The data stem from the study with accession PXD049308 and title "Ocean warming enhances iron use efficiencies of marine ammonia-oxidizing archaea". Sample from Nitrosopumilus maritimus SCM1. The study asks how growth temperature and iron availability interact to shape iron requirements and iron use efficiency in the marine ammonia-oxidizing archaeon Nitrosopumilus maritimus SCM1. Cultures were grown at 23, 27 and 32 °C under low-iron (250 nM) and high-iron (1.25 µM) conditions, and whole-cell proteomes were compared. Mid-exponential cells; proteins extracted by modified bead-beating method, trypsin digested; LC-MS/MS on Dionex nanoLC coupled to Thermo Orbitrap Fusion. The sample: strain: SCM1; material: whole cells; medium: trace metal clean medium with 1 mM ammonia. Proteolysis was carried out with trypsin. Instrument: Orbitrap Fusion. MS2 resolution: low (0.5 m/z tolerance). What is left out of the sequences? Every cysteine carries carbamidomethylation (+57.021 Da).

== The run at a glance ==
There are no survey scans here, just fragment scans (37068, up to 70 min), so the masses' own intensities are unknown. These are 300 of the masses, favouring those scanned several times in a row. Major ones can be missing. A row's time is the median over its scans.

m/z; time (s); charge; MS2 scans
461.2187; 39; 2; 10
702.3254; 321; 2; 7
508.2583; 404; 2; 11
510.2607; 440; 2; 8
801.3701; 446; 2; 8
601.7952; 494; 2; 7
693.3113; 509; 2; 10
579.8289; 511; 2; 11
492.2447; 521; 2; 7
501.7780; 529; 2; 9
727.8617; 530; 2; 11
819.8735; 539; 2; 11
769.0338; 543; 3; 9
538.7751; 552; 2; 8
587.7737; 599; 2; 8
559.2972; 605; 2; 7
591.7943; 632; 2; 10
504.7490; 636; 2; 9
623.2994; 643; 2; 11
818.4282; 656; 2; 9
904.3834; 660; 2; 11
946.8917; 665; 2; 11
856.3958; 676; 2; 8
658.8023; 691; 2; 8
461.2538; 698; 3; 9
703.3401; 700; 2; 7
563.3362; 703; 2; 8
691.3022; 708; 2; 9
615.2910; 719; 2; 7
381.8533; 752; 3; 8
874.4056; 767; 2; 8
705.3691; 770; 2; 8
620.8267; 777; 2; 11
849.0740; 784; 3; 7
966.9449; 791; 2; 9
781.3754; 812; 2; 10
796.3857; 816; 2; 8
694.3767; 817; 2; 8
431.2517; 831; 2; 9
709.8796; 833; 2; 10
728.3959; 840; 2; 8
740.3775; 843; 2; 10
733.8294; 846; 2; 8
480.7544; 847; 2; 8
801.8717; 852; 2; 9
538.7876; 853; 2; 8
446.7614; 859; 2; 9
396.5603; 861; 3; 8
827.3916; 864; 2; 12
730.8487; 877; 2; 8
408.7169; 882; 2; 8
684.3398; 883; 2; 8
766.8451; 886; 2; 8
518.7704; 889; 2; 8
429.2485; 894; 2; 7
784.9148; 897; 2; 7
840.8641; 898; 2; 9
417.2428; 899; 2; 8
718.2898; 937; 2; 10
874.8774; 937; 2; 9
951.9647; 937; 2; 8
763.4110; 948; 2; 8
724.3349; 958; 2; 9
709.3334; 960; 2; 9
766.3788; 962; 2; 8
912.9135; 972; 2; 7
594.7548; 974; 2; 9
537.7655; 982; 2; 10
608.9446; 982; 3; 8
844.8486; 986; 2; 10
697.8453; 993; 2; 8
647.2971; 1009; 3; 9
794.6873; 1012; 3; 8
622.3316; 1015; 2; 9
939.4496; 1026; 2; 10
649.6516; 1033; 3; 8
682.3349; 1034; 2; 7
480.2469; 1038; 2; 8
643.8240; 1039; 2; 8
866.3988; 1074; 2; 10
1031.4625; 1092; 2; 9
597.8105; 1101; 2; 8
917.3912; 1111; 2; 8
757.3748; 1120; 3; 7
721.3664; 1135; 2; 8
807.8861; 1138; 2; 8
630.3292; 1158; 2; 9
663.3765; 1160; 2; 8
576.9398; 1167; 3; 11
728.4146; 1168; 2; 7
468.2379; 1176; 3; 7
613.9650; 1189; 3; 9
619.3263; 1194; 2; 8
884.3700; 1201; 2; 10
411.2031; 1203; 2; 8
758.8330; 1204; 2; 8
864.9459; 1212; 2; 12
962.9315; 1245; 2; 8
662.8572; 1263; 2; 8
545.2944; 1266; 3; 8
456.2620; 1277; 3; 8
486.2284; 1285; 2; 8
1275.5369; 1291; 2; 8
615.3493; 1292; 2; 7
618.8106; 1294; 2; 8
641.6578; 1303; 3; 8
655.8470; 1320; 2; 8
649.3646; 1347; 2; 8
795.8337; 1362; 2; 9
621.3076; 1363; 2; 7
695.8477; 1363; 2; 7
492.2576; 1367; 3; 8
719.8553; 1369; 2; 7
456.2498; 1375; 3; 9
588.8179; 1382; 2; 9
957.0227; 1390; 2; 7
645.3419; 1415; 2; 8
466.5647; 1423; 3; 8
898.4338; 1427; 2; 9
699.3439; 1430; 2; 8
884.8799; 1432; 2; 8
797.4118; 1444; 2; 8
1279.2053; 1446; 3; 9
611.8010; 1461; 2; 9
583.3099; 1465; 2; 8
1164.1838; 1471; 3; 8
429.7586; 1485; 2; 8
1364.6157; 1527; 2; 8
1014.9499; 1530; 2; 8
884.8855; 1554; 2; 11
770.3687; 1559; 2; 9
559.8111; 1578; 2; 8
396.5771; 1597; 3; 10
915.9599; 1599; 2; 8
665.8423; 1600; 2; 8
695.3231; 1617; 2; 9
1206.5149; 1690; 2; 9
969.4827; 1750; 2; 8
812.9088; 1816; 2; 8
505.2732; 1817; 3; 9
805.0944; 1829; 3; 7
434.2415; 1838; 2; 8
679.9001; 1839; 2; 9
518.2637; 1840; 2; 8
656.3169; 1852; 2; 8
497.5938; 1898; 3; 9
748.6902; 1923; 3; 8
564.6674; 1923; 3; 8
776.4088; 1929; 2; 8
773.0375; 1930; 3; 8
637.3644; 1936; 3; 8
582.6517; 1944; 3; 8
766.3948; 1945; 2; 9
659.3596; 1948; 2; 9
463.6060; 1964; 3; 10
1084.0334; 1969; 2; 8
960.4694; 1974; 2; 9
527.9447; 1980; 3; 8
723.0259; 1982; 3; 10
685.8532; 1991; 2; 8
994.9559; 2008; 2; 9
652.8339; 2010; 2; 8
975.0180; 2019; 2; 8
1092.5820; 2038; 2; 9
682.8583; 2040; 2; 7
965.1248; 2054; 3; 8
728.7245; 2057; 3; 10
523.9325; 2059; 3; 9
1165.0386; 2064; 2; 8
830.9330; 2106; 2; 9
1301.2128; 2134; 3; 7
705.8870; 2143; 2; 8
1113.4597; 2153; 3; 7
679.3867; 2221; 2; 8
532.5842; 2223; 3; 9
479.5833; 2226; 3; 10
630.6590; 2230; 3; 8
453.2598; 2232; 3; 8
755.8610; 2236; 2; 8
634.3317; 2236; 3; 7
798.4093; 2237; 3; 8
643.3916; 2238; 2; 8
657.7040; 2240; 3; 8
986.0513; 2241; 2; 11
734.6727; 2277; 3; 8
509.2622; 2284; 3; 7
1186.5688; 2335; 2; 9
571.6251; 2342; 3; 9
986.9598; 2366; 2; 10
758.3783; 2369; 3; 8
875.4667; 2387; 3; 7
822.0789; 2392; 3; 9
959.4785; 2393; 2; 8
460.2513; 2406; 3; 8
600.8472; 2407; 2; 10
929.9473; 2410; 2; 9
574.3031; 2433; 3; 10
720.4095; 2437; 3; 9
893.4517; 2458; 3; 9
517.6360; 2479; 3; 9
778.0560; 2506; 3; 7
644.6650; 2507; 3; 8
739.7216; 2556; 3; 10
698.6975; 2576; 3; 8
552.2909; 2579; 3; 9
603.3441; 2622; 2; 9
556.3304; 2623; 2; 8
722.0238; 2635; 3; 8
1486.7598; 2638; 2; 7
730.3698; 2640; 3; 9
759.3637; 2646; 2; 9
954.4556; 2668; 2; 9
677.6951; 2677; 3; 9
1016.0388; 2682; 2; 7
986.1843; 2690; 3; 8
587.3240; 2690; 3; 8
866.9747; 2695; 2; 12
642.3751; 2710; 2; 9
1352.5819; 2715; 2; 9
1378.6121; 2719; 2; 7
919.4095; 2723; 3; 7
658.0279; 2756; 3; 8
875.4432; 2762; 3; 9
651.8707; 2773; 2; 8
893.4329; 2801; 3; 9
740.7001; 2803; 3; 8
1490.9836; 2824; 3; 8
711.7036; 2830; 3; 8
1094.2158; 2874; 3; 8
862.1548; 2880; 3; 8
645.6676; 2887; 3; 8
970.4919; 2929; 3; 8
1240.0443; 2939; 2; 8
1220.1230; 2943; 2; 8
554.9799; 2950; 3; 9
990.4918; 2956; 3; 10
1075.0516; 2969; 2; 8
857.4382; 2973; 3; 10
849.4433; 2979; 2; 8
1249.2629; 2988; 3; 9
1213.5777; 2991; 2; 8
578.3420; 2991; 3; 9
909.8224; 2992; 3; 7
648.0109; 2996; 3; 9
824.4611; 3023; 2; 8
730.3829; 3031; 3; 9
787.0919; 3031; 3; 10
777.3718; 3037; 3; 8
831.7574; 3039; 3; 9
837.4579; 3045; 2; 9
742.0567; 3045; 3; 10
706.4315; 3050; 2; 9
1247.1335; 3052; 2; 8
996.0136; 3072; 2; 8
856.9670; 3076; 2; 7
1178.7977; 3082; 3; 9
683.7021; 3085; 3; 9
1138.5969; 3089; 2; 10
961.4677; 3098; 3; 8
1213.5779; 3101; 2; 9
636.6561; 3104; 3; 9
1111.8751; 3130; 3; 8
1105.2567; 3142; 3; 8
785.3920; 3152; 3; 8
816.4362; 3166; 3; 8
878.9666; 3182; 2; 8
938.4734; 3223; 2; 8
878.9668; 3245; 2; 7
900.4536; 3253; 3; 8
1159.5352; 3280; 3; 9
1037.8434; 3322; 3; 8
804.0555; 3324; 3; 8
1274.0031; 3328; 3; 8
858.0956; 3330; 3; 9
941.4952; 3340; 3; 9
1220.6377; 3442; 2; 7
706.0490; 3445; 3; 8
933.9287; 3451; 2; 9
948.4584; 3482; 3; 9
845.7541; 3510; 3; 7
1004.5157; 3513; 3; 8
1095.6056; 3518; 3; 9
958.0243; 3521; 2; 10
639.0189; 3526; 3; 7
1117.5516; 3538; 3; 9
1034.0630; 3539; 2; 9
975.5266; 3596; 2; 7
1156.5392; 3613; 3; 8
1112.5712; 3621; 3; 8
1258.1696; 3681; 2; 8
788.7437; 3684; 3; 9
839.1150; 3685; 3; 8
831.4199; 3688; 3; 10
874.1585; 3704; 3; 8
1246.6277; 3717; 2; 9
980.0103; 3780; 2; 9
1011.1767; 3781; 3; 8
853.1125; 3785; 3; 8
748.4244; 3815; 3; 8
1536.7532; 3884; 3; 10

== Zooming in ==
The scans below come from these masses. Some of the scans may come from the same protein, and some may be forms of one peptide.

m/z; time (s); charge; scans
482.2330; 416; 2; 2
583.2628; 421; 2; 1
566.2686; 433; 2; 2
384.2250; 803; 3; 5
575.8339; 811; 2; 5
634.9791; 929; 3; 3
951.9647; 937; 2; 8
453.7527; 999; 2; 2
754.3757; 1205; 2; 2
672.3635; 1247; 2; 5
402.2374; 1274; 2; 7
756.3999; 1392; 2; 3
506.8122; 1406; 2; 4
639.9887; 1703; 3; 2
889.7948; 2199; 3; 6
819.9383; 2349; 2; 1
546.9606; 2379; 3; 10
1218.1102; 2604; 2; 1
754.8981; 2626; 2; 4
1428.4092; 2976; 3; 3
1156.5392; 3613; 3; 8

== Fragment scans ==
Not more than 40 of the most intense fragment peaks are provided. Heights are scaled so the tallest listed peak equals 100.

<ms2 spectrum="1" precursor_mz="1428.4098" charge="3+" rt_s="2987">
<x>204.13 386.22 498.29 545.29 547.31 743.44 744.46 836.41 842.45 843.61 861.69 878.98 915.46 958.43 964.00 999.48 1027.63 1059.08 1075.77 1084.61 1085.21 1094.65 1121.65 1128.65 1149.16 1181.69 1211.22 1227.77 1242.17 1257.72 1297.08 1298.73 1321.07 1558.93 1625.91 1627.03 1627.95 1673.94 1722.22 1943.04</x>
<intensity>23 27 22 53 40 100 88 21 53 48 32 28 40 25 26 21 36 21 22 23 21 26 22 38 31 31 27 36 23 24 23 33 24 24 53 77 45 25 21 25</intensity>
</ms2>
Interpreted peaks: 204.13 = y2 +GK, 545.29 = y5 +PMI, 743.44 = y7 +PT, 842.45 = y8 +V, 1027.63 = y10 +GQ, 1128.65 = y11 +T, 1298.73 = y13 +AV, 1625.91 = y16 +PMV, 1085.21 = y22 2+, 1558.93 = b16, 836.41 = b17 2+ +L, 915.46 = b19 2+ +TG, 1943.04 = b20 +I, 1084.61 = b23-H2O 2+ or b11-H2O, 1227.77 = y12 or y25 2+, 1321.07 = b28-H2O 2+ or b28-NH3 2+
Candidate: KPGVCFATSGPGATNILTGIATAQADSAPMVAVTGQVPTPMIGK
Reliability: strong, 90%

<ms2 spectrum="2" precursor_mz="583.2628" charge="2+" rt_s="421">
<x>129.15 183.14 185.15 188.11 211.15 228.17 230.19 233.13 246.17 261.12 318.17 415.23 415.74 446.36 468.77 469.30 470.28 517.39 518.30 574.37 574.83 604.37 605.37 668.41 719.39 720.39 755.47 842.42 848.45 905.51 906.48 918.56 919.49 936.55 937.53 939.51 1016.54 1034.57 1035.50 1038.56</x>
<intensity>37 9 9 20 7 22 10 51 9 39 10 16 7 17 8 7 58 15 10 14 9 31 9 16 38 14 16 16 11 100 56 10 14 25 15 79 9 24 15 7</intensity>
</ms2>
Interpreted peaks: 246.17 = y2 +AR, 446.36 = y4 +SI, 517.39 = y5 +A, 604.37 = y6 +S, 719.39 = y7 +D, 848.45 = y8 +E, 905.51 = y9 +G, 1034.57 = y10 +E, 261.12 = b2 +ME, 318.17 = b3 +G, 228.17 = y2-H2O, 415.74 = y8-H2O 2+, 1016.54 = y10-H2O, 233.13 = a2, 574.37 = prec-H2O 2+, 605.37 = y6 isotope, 906.48 = y9 isotope, 1035.50 = y10 isotope
Candidate: MEGEDSASIAR
Reliability: very strong, 99%

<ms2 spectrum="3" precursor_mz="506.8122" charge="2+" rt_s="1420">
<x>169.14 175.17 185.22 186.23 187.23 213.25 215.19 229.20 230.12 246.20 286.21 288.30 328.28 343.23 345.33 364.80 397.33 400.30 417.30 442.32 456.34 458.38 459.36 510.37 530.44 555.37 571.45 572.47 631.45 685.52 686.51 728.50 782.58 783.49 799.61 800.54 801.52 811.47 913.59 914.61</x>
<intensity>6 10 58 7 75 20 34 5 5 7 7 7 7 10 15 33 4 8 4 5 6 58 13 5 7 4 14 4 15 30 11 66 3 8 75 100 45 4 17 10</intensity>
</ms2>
Interpreted peaks: 175.17 = y1 +R, 246.20 = y2 +A, 345.33 = y3 +V, 458.38 = y4 +I, 571.45 = y5 +I, 286.21 = y5 2+, 685.52 = y6 +N, 343.23 = y6 2+, 800.54 = y7 +D, 913.59 = y8 +L, 213.25 = b2 +VL, 442.32 = b4 +DN, 555.37 = b5 +I, 229.20 = y2-NH3, 782.58 = y7-H2O, 783.49 = y7-NH3, 185.22 = a2, 459.36 = y4 isotope, 572.47 = y5 isotope, 686.51 = y6 isotope, 801.52 = y7 isotope, 914.61 = y8 isotope
Candidate: VLDNIIVAR
Reliability: very strong, 99%

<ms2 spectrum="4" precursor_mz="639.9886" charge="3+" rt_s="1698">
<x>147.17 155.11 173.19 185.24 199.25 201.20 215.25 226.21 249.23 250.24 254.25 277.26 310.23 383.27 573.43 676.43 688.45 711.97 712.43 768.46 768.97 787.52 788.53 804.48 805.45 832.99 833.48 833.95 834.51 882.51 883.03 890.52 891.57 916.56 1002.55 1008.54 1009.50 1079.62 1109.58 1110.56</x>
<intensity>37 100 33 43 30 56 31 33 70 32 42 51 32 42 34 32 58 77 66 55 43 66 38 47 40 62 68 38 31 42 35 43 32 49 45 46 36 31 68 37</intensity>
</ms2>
Interpreted peaks: 147.17 = y1 +K, 1008.54 = y9, 1109.58 = y10 +T, 676.43 = y12 2+ +EI, 711.97 = y13 2+ +A, 768.46 = y14 2+ +I, 832.99 = y15 2+ +E, 882.51 = y16 2+ +V, 155.11 = b2 +GP, 254.25 = b3 +V, 383.27 = b4 +E, 226.21 = a3, 1009.50 = y9 isotope, 1110.56 = y10 isotope
Candidate: GPVEIAEITGMEKDTAEK
Reliability: strong, 90%

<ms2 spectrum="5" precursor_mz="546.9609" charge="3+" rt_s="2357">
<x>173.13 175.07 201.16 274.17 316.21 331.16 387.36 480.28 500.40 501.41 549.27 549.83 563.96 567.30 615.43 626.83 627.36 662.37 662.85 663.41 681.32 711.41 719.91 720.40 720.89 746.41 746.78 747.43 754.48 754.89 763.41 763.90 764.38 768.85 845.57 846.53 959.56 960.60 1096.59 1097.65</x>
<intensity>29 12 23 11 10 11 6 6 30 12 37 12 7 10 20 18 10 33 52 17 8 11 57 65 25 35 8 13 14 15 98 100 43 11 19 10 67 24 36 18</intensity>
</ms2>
Interpreted peaks: 175.07 = y1 +R, 274.17 = y2 +V, 500.40 = y4 +LI, 615.43 = y5 +D, 746.41 = y6 +M, 845.57 = y7 +V, 959.56 = y8 +N, 1096.59 = y9 +H, 549.27 = y9 2+, 662.85 = y12 2+ +AGV, 719.91 = y13 2+ +D, 763.41 = y14 2+ +S, 201.16 = b2 +LS, 316.21 = b3 +D, 754.48 = y14-H2O 2+, 173.13 = a2, 626.83 = b12 2+ or y11 2+, 501.41 = y4 isotope, 846.53 = y7 isotope, 960.60 = y8 isotope, 1097.65 = y9 isotope
Candidate: LSDAGVHNVMDLIVR
Reliability: very strong, 99%

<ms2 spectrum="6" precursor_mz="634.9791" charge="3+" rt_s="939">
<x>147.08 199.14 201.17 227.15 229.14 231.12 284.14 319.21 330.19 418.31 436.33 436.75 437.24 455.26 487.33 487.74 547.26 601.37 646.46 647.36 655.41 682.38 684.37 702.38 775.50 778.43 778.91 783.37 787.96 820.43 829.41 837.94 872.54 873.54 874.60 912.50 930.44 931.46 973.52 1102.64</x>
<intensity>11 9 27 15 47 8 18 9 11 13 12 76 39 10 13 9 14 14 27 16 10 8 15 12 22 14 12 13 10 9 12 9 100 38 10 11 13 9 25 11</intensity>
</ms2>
Interpreted peaks: 147.08 = y1 +K, 319.21 = y3 +TA, 418.31 = y4 +V, 547.26 = y5 +E, 646.46 = y6 +V, 775.50 = y7 +E, 872.54 = y8 +P, 436.75 = y8 2+, 973.52 = y9 +T, 487.33 = y9 2+, 1102.64 = y10 +E, 837.94 = y16 2+, 229.14 = b2 +VE, 330.19 = b3 +T, 930.44 = b9, 778.43 = y15-H2O 2+, 682.38 = b7-H2O, 783.37 = b8-H2O, 201.17 = a2 or y2-NH3, 873.54 = y8 isotope, 931.46 = b9 isotope
Candidate: VETPGESTETPEVEVTAK
Reliability: very strong, 99%

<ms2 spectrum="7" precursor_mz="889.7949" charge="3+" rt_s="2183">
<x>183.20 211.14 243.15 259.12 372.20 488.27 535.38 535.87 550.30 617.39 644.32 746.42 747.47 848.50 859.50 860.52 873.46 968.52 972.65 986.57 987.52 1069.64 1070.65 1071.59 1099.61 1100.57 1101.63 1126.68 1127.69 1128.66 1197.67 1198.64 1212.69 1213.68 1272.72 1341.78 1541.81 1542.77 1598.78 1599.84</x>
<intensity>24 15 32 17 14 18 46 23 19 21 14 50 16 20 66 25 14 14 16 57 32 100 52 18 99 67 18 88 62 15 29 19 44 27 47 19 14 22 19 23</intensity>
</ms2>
Interpreted peaks: 488.27 = y4, 617.39 = y5 +E, 746.42 = y6 +E, 859.50 = y7 +I, 972.65 = y8 +I, 1069.64 = y9 +P, 535.38 = y9 2+, 1126.68 = y10 +G, 1197.67 = y11 +A, 644.32 = b6, 873.46 = b8 +QT, 986.57 = b9 +L, 1099.61 = b10 +I, 550.30 = b10 2+, 1212.69 = b11 +L, 1341.78 = b12 +E, 1541.81 = b14 +EA, 1598.78 = b15 +G, 848.50 = b16 2+ +P, 968.52 = b9-H2O, 747.47 = y6 isotope, 860.52 = y7 isotope, 987.52 = b9 isotope, 1070.65 = y9 isotope, 1100.57 = b10 isotope, 1127.69 = y10 isotope, 1198.64 = y11 isotope, 1213.68 = b11 isotope, 1599.84 = b15 isotope
Candidate: AYNSAHQTLILEEAGPIIEENNIK
Reliability: very strong, 99%

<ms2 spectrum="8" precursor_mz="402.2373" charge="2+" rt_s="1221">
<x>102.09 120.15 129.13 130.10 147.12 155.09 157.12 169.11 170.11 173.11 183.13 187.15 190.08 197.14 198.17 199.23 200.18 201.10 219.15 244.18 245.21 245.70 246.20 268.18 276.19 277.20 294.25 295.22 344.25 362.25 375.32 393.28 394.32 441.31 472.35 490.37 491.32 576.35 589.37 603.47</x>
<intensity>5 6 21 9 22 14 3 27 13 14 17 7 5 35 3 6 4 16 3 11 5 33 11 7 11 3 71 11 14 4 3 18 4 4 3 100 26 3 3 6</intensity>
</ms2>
Interpreted peaks: 147.12 = y1 +K, 294.25 = y2 +F, 490.37 = y4 +PV, 245.70 = y4 2+, 603.47 = y5 +I, 201.10 = b2 +EA, 129.13 = y1-H2O, 276.19 = y2-H2O, 375.32 = y3-H2O, 472.35 = y4-H2O, 183.13 = b2-H2O, 102.09 = a1, 173.11 = a2, 120.15 = imm(F), 491.32 = y4 isotope
Candidate: EAIPVFK
Reliability: very strong, 99%

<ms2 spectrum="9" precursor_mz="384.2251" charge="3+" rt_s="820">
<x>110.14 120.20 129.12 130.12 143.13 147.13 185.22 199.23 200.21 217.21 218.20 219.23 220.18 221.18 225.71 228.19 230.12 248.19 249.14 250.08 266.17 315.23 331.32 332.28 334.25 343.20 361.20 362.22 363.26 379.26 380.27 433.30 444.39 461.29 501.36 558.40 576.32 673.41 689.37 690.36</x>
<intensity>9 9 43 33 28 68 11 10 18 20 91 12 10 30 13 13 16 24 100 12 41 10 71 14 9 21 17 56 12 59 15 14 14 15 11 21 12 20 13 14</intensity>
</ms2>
Interpreted peaks: 147.13 = y1 +K, 218.20 = y2 +A, 331.32 = y3 +I, 444.39 = y4 +L, 501.36 = y5 +G, 558.40 = y6 +G, 673.41 = y7 +D, 266.17 = b2 +QH, 379.26 = b3 +L, 129.12 = y1-H2O, 200.21 = y2-H2O, 248.19 = b2-H2O, 249.14 = b2-NH3, 361.20 = b3-H2O, 362.22 = b3-NH3, 461.29 = b4-NH3, 689.37 = b7-H2O, 110.14 = imm(H), 363.26 = b3-NH3 isotope, 380.27 = b3 isotope
Candidate: QHLVDGGLIAK
Reliability: very strong, 99%

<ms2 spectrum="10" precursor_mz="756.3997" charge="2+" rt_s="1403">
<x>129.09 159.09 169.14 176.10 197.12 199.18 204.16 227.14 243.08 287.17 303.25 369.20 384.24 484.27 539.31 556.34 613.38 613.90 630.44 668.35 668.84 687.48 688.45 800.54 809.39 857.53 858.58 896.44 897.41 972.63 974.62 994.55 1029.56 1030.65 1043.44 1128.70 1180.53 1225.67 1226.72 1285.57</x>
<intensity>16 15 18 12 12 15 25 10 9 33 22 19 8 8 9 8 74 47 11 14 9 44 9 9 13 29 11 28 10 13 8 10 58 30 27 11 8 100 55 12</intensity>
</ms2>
Interpreted peaks: 204.16 = y2 +GK, 303.25 = y3 +V, 630.44 = y6 +PMV, 687.48 = y7 +G, 800.54 = y8 +I, 857.53 = y9 +G, 972.63 = y10 +D, 1029.56 = y11 +G, 1128.70 = y12 +V, 1225.67 = y13 +P, 159.09 = b2 +TG, 287.17 = b3 +Q, 384.24 = b4 +P, 129.09 = y1-H2O, 668.35 = y14-H2O 2+, 613.38 = y13 2+ or y6-NH3, 688.45 = y7 isotope, 858.58 = y9 isotope, 1030.65 = y11 isotope, 1226.72 = y13 isotope
Candidate: TGQPVGDGIGPMVVGK
Reliability: very strong, 99%

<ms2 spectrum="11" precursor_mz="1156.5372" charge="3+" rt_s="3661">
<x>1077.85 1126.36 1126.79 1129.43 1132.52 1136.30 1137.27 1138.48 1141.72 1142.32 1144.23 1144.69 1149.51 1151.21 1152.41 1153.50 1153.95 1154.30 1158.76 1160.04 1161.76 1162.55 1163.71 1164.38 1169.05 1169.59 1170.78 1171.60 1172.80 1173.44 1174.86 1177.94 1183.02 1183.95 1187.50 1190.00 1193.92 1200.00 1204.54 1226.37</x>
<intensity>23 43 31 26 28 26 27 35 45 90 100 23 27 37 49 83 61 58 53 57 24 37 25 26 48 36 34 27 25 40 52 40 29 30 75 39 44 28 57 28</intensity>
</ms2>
Interpreted peaks: none
Candidate: ITTGTNCLDTLFDGGLETQALTEVYGEFGCGK
Reliability: weak, 50%

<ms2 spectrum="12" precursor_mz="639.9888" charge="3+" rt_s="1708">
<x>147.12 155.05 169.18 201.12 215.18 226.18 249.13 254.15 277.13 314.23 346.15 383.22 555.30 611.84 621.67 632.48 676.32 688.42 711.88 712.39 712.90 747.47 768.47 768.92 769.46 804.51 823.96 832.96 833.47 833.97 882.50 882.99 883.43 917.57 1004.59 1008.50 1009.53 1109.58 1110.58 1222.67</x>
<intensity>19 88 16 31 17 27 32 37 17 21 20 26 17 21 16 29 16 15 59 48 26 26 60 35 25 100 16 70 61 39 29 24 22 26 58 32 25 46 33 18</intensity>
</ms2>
Same precursor as scan 4 and at about the same time. Shared peaks include that scan's y1, y9, y10, y12 2+, y13 2+, y14 2+, y15 2+ and y16 2+.
Interpreted peaks: 147.12 = y1 +K, 346.15 = y6 2+, 1008.50 = y9 +GME, 1109.58 = y10 +T, 555.30 = y10 2+, 1222.67 = y11 +I, 611.84 = y11 2+, 676.32 = y12 2+ +E, 711.88 = y13 2+ +A, 768.47 = y14 2+ +I, 832.96 = y15 2+ +E, 882.50 = y16 2+ +V, 155.05 = b2 +GP, 254.15 = b3 +V, 383.22 = b4 +E, 823.96 = y15-H2O 2+, 226.18 = a3, 1009.53 = y9 isotope, 1110.58 = y10 isotope
Candidate: GPVEIAEITGMEKDTAEK
Reliability: very strong, 99%

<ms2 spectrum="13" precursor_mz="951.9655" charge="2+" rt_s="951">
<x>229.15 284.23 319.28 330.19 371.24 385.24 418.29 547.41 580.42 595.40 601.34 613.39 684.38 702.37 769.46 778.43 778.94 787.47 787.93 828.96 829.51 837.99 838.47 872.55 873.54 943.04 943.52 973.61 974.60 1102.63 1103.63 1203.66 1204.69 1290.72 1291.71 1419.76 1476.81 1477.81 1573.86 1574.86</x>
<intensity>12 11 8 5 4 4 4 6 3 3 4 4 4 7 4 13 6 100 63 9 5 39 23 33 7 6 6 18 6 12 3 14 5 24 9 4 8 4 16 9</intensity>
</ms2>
The same neutral mass as scan 6, in a different charge state and at about the same time. Recurring here: that scan's b3, y3, y4, y5, y8, y9, y10 and y16 2+.
Interpreted peaks: 319.28 = y3 +TAK, 418.29 = y4 +V, 547.41 = y5 +E, 872.55 = y8 +PEV, 973.61 = y9 +T, 1102.63 = y10 +E, 1203.66 = y11 +T, 1290.72 = y12 +S, 1419.76 = y13 +E, 1476.81 = y14 +G, 1573.86 = y15 +P, 787.47 = y15 2+, 837.99 = y16 2+ +T, 229.15 = b2 +VE, 330.19 = b3 +T, 613.39 = b6 +PGE, 778.43 = y15-H2O 2+, 828.96 = y16-H2O 2+, 595.40 = b6-H2O, 943.04 = prec-H2O 2+, 873.54 = y8 isotope, 974.60 = y9 isotope, 1103.63 = y10 isotope, 1204.69 = y11 isotope, 1291.71 = y12 isotope, 1477.81 = y14 isotope, 1574.86 = y15 isotope
Candidate: VETPGESTETPEVEVTAK
Reliability: very strong, 99%

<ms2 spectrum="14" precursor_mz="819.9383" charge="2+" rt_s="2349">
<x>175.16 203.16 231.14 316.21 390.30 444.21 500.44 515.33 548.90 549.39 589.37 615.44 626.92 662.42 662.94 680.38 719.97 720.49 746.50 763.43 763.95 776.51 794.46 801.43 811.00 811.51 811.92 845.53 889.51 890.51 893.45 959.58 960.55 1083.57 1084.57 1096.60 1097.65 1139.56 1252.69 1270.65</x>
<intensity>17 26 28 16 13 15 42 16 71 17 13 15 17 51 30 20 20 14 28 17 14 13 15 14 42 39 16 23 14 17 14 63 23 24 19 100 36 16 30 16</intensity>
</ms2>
The same neutral mass as scan 5, in a different charge state and at about the same time. The peaks in common include that scan's y6, y7, y8, y9, y9 2+, y12 2+, y13 2+ and y14 2+.
Interpreted peaks: 175.16 = y1 +R, 500.44 = y4 +LIV, 615.44 = y5 +D, 746.50 = y6 +M, 845.53 = y7 +V, 959.58 = y8 +N, 1096.60 = y9 +H, 548.90 = y9 2+, 662.42 = y12 2+ +AGV, 719.97 = y13 2+ +D, 763.43 = y14 2+ +S, 316.21 = b3 +LSD, 444.21 = b5 +AG, 680.38 = b7 +VH, 794.46 = b8 +N, 893.45 = b9 +V, 1139.56 = b11 +MD, 589.37 = y10-H2O 2+, 776.51 = b8-H2O, 515.33 = a6, 626.92 = y11 2+ or b12 2+, 1252.69 = y11 or b12, 811.00 = prec-H2O 2+, 960.55 = y8 isotope, 1097.65 = y9 isotope
Candidate: LSDAGVHNVMDLIVR
Reliability: very strong, 99%

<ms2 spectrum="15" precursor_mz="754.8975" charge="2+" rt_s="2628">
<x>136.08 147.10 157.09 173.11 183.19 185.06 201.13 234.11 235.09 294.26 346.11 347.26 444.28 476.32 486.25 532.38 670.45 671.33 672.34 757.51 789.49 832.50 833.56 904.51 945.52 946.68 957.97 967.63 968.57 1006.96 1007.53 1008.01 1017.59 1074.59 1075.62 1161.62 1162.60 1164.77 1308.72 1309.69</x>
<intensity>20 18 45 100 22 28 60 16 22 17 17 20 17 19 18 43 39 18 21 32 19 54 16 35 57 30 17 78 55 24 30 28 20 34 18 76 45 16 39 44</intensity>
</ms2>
Interpreted peaks: 147.10 = y1 +K, 234.11 = y2 +S, 347.26 = y3 +L, 476.32 = y4 +E, 832.50 = y7 +NEI, 945.52 = y8 +I, 1074.59 = y9 +E, 1161.62 = y10 +S, 1308.72 = y11 +F, 201.13 = b2 +SL, 183.19 = b2-H2O, 173.11 = a2, 833.56 = y7 isotope, 946.68 = y8 isotope, 1075.62 = y9 isotope
Candidate: SLFSEINEIELSK
Reliability: very strong, 99%

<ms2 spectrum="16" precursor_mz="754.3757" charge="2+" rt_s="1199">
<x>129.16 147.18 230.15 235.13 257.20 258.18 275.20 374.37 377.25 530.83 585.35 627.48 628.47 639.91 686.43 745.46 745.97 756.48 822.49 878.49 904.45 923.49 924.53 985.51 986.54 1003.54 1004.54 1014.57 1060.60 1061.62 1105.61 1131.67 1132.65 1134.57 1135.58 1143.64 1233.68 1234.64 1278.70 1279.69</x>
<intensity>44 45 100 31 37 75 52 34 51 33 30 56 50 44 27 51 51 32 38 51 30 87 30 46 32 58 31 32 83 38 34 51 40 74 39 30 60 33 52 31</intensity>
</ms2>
Interpreted peaks: 147.18 = y1 +K, 275.20 = y2 +Q, 374.37 = y3 +V, 822.49 = y7, 923.49 = y8 +T, 1060.60 = y9 +H, 530.83 = y9 2+, 1131.67 = y10 +A, 1278.70 = y11 +F, 639.91 = y11 2+, 230.15 = b2 +TQ, 377.25 = b3 +F, 585.35 = b5 +AH, 686.43 = b6 +T, 904.45 = b8 +MS, 1003.54 = b9 +V, 1134.57 = b10 +M, 1233.68 = b11 +V, 129.16 = y1-H2O, 257.20 = y2-H2O, 985.51 = b9-H2O, 745.46 = prec-H2O 2+, 924.53 = y8 isotope, 986.54 = b9-H2O isotope, 1004.54 = b9 isotope, 1061.62 = y9 isotope, 1132.65 = y10 isotope, 1135.58 = b10 isotope, 1234.64 = b11 isotope, 1279.69 = y11 isotope
Candidate: TQFAHTMSVMVQK
Reliability: very strong, 99%

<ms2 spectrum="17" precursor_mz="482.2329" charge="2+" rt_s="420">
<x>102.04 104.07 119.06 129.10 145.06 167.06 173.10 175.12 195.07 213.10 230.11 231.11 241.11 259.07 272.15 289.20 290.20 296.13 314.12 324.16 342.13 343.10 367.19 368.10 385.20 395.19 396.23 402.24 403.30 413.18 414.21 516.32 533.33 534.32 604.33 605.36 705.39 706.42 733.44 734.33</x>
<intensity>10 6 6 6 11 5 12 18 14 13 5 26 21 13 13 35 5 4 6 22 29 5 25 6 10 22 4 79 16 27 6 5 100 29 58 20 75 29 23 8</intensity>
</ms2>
Interpreted peaks: 175.12 = y1 +R, 289.20 = y2 +N, 402.24 = y3 +I, 533.33 = y4 +M, 604.33 = y5 +A, 705.39 = y6 +T, 259.07 = b2 +EE, 272.15 = y2-NH3, 385.20 = y3-NH3, 516.32 = y4-NH3, 241.11 = b2-H2O, 342.13 = b3-H2O, 413.18 = b4-H2O, 102.04 = a1, 231.11 = a2, 104.07 = imm(M), 403.30 = y3 isotope, 534.32 = y4 isotope, 605.36 = y5 isotope, 706.42 = y6 isotope
Candidate: EETAMINR
Reliability: very strong, 99%

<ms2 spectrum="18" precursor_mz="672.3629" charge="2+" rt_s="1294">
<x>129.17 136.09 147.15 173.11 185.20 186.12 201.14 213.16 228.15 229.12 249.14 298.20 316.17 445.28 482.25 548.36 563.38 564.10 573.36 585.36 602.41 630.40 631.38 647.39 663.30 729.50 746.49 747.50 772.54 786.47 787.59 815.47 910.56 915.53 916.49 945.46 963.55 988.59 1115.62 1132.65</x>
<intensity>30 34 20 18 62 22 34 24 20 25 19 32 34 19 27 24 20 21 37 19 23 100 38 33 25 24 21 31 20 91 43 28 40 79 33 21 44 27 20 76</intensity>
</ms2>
Interpreted peaks: 573.36 = y5, 630.40 = y6 +G, 729.50 = y7 +V, 786.47 = y8 +G, 915.53 = y9 +E, 1115.62 = y11 +SL, 229.12 = b2 +LD, 316.17 = b3 +S, 298.20 = b3-H2O, 201.14 = a2, 663.30 = prec-H2O 2+, 631.38 = y6 isotope, 787.59 = y8 isotope, 916.49 = y9 isotope
Candidate: LDSLEGVGPVTTR
Reliability: very strong, 99%

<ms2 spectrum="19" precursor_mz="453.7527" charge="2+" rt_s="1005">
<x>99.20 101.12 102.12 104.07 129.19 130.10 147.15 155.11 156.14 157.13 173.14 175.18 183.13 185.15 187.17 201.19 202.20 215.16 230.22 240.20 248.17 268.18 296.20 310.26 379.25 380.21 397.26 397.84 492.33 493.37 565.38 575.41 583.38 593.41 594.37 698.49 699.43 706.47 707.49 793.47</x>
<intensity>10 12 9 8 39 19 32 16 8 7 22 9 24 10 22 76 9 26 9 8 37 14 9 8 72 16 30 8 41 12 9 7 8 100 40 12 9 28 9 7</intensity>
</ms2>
Interpreted peaks: 147.15 = y1 +K, 248.17 = y2 +T, 379.25 = y3 +M, 492.33 = y4 +L, 593.41 = y5 +T, 706.47 = y6 +I, 201.19 = b2 +EA, 129.19 = y1-H2O, 230.22 = y2-H2O, 575.41 = y5-H2O, 183.13 = b2-H2O, 296.20 = b3-H2O, 397.26 = b4-H2O, 173.14 = a2, 104.07 = imm(M), 380.21 = y3 isotope, 493.37 = y4 isotope, 594.37 = y5 isotope, 707.49 = y6 isotope
Candidate: EAITLMTK
Reliability: very strong, 99%

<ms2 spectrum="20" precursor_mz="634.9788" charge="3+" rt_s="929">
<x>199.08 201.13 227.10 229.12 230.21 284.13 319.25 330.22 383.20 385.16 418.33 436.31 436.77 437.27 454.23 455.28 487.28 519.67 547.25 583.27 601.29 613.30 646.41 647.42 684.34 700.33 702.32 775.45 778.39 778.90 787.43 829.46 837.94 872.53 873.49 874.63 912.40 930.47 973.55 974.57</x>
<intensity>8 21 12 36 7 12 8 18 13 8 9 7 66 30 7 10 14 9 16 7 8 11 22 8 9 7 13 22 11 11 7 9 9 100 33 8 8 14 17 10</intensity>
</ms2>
The same precursor as scan 6 and at about the same time. Shared peaks include that scan's y5, y6, y7, y8, y8 2+, y9, y9 2+ and y16 2+.
Interpreted peaks: 319.25 = y3 +TAK, 418.33 = y4 +V, 547.25 = y5 +E, 646.41 = y6 +V, 775.45 = y7 +E, 872.53 = y8 +P, 436.77 = y8 2+, 973.55 = y9 +T, 487.28 = y9 2+, 787.43 = y15 2+, 837.94 = y16 2+ +T, 229.12 = b2 +VE, 330.22 = b3 +T, 613.30 = b6 +PGE, 700.33 = b7 +S, 930.47 = b9 +TE, 778.39 = y15-H2O 2+, 912.40 = b9-H2O, 201.13 = a2 or y2-NH3, 647.42 = y6 isotope, 873.49 = y8 isotope, 974.57 = y9 isotope
Candidate: VETPGESTETPEVEVTAK
Reliability: very strong, 99%

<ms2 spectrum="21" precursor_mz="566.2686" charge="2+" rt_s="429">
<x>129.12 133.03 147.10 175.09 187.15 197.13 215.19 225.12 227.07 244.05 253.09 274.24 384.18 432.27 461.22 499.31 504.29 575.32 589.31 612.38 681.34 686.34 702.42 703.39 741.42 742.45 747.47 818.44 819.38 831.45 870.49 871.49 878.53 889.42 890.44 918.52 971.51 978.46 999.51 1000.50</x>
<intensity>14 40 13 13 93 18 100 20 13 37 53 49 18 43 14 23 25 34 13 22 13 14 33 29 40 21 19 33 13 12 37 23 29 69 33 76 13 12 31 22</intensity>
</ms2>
Interpreted peaks: 175.09 = y1 +R, 274.24 = y2 +V, 504.29 = y4 +DD, 575.32 = y5 +A, 703.39 = y6 +Q, 818.44 = y7 +D, 889.42 = y8 +A, 686.34 = y6-NH3, 225.12 = b2-H2O, 215.19 = a2, 819.38 = y7 isotope, 890.44 = y8 isotope
Candidate: EIADQADDVR
Reliability: very strong, 99%

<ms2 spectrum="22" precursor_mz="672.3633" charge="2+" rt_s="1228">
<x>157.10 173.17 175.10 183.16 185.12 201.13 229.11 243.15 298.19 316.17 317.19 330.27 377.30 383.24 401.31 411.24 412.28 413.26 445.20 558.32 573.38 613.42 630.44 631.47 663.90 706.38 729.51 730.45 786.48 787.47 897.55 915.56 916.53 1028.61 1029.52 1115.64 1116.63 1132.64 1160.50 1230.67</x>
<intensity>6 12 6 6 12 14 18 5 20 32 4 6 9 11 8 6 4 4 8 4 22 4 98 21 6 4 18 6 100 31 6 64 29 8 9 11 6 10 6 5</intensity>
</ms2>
The same precursor as scan 18. Recurring here: scan 18's b2, b3, y5, y6, y7, y8, y9 and y11.
Interpreted peaks: 175.10 = y1 +R, 377.30 = y3 +TT, 573.38 = y5 +PV, 630.44 = y6 +G, 729.51 = y7 +V, 786.48 = y8 +G, 915.56 = y9 +E, 1028.61 = y10 +L, 1115.64 = y11 +S, 1230.67 = y12 +D, 229.11 = b2 +LD, 316.17 = b3 +S, 558.32 = b5 +LE, 157.10 = y1-H2O, 613.42 = y6-NH3, 897.55 = y9-H2O, 298.19 = b3-H2O, 411.24 = b4-H2O, 201.13 = a2, 401.31 = a4, 631.47 = y6 isotope, 730.45 = y7 isotope, 787.47 = y8 isotope, 916.53 = y9 isotope, 1116.63 = y11 isotope
Candidate: LDSLEGVGPVTTR
Reliability: very strong, 99%

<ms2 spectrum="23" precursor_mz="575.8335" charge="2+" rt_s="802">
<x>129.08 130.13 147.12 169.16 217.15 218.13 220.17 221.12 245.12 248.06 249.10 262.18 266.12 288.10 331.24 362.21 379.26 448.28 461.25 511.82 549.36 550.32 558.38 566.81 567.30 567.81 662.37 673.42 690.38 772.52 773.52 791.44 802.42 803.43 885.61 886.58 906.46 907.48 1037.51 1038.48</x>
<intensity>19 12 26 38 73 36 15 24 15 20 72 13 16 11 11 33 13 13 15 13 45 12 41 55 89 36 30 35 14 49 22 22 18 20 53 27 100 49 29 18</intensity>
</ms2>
The same neutral mass as scan 9, in a different charge state and at about the same time. Recurring here: that scan's b2, b3, y1, y3, y6 and y7.
Interpreted peaks: 147.12 = y1 +K, 331.24 = y3 +IA, 558.38 = y6 +GGL, 673.42 = y7 +D, 772.52 = y8 +V, 885.61 = y9 +L, 511.82 = y10 2+ +H, 266.12 = b2 +QH, 379.26 = b3 +L, 129.08 = y1-H2O, 248.06 = b2-H2O, 249.10 = b2-NH3, 362.21 = b3-NH3, 461.25 = b4-NH3, 690.38 = b7-NH3, 802.42 = b8-H2O, 803.43 = b8-NH3, 567.30 = prec-H2O 2+, 773.52 = y8 isotope, 886.58 = y9 isotope
Candidate: QHLVDGGLIAK
Reliability: very strong, 99%

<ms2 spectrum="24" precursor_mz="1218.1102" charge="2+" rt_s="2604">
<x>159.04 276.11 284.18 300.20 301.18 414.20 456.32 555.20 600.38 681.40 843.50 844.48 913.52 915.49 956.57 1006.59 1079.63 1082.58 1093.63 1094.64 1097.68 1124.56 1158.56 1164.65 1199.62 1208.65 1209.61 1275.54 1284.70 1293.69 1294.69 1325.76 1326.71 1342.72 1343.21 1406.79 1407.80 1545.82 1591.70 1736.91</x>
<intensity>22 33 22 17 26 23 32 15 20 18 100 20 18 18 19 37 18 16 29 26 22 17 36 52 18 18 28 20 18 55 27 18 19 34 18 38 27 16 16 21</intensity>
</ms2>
Interpreted peaks: 1293.69 = y12, 1406.79 = y13 +L, 300.20 = b3 +IDA, 1275.54 = y12-H2O, 1124.56 = b11-H2O, 1294.69 = y12 isotope, 1407.80 = y13 isotope
Candidate: IDAVIM[Oxidation]IDAALKMEGEDSASIAR
Reliability: very weak, 20%
Alternatives: DIPAKDVVGQTFEGTGSSVKDER (very weak, 15%)
More than one sequence is compatible with the scan.

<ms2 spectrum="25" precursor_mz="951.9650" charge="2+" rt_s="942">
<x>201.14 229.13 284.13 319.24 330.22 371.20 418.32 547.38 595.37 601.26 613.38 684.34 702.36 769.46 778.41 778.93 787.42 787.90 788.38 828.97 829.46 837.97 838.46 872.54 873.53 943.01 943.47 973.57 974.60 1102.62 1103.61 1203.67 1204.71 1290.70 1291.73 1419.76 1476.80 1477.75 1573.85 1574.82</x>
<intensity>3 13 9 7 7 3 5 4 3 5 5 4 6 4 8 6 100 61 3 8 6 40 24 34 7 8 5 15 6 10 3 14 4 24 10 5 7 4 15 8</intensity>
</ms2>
Same neutral mass as scan 6, at another charge and at about the same time. The peaks in common include that scan's b3, y3, y4, y5, y8, y9, y10 and y16 2+.
Interpreted peaks: 319.24 = y3 +TAK, 418.32 = y4 +V, 547.38 = y5 +E, 872.54 = y8 +PEV, 973.57 = y9 +T, 1102.62 = y10 +E, 1203.67 = y11 +T, 1290.70 = y12 +S, 1419.76 = y13 +E, 1476.80 = y14 +G, 1573.85 = y15 +P, 787.42 = y15 2+, 837.97 = y16 2+ +T, 229.13 = b2 +VE, 330.22 = b3 +T, 613.38 = b6 +PGE, 778.41 = y15-H2O 2+, 828.97 = y16-H2O 2+, 595.37 = b6-H2O, 943.01 = prec-H2O 2+, 873.53 = y8 isotope, 974.60 = y9 isotope, 1103.61 = y10 isotope, 1204.71 = y11 isotope, 1291.73 = y12 isotope, 1477.75 = y14 isotope, 1574.82 = y15 isotope
Candidate: VETPGESTETPEVEVTAK
Reliability: very strong, 99%

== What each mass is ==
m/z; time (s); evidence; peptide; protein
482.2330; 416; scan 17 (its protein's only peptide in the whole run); EETAMINR; Uncharacterized protein (A9A2D1) (rests on one peptide)
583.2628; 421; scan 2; MEGEDSASIAR; DUF1512 domain-containing protein (A9A366)
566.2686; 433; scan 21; EIADQADDVR; DUF1512 domain-containing protein (A9A366)
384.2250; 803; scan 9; QHLVDGGLIAK; radA
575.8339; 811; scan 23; QHLVDGGLIAK; radA
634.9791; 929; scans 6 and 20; VETPGESTETPEVEVTAK; radA
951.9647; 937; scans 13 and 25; VETPGESTETPEVEVTAK; radA
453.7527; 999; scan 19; EAITLMTK; DUF1512 domain-containing protein (A9A366)
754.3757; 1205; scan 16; TQFAHTMSVMVQK; radA
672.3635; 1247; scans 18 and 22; LDSLEGVGPVTTR; radA
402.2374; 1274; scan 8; EAIPVFK; DUF1512 domain-containing protein (A9A366)
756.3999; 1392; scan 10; TGQPVGDGIGPMVVGK; DUF1512 domain-containing protein (A9A366)
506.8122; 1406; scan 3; VLDNIIVAR; radA
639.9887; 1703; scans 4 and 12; GPVEIAEITGMEKDTAEK; radA
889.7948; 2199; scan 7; AYNSAHQTLILEEAGPIIEENNIK; radA
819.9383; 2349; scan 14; LSDAGVHNVMDLIVR; radA
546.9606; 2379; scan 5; LSDAGVHNVMDLIVR; radA
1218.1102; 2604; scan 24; IDAVIM[Oxidation]IDAALKMEGEDSASIAR (only a guess); DUF1512 domain-containing protein (A9A366), if the peptide is right
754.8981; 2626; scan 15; SLFSEINEIELSK; DUF1512 domain-containing protein (A9A366)
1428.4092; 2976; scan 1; KPGVCFATSGPGATNILTGIATAQADSAPMVAVTGQVPTPMIGK; -
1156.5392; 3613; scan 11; ITTGTNCLDTLFDGGLETQALTEVYGEFGCGK (only a guess); radA, if the peptide is right

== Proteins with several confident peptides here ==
- Scans 2, 8, 10, 15, 19 and 21: 6 peptides of DUF1512 domain-containing protein (Nmar_0599, A9A366). These scans cover residues 125-137, 190-212, 278-288 and 326-343 of its 373 residues. Scan 24 may belong here too.
- Scans 3, 4, 5, 6, 7, 9, 12, 13, 14, 16, 18, 20, 22, 23 and 25: 8 peptides of DNA repair and recombination protein RadA (radA, A9A3M0). These scans cover residues 7-19, 21-53, 60-70, 120-132, 171-203 and 347-364 of its 388 residues. Scan 11 may belong here too.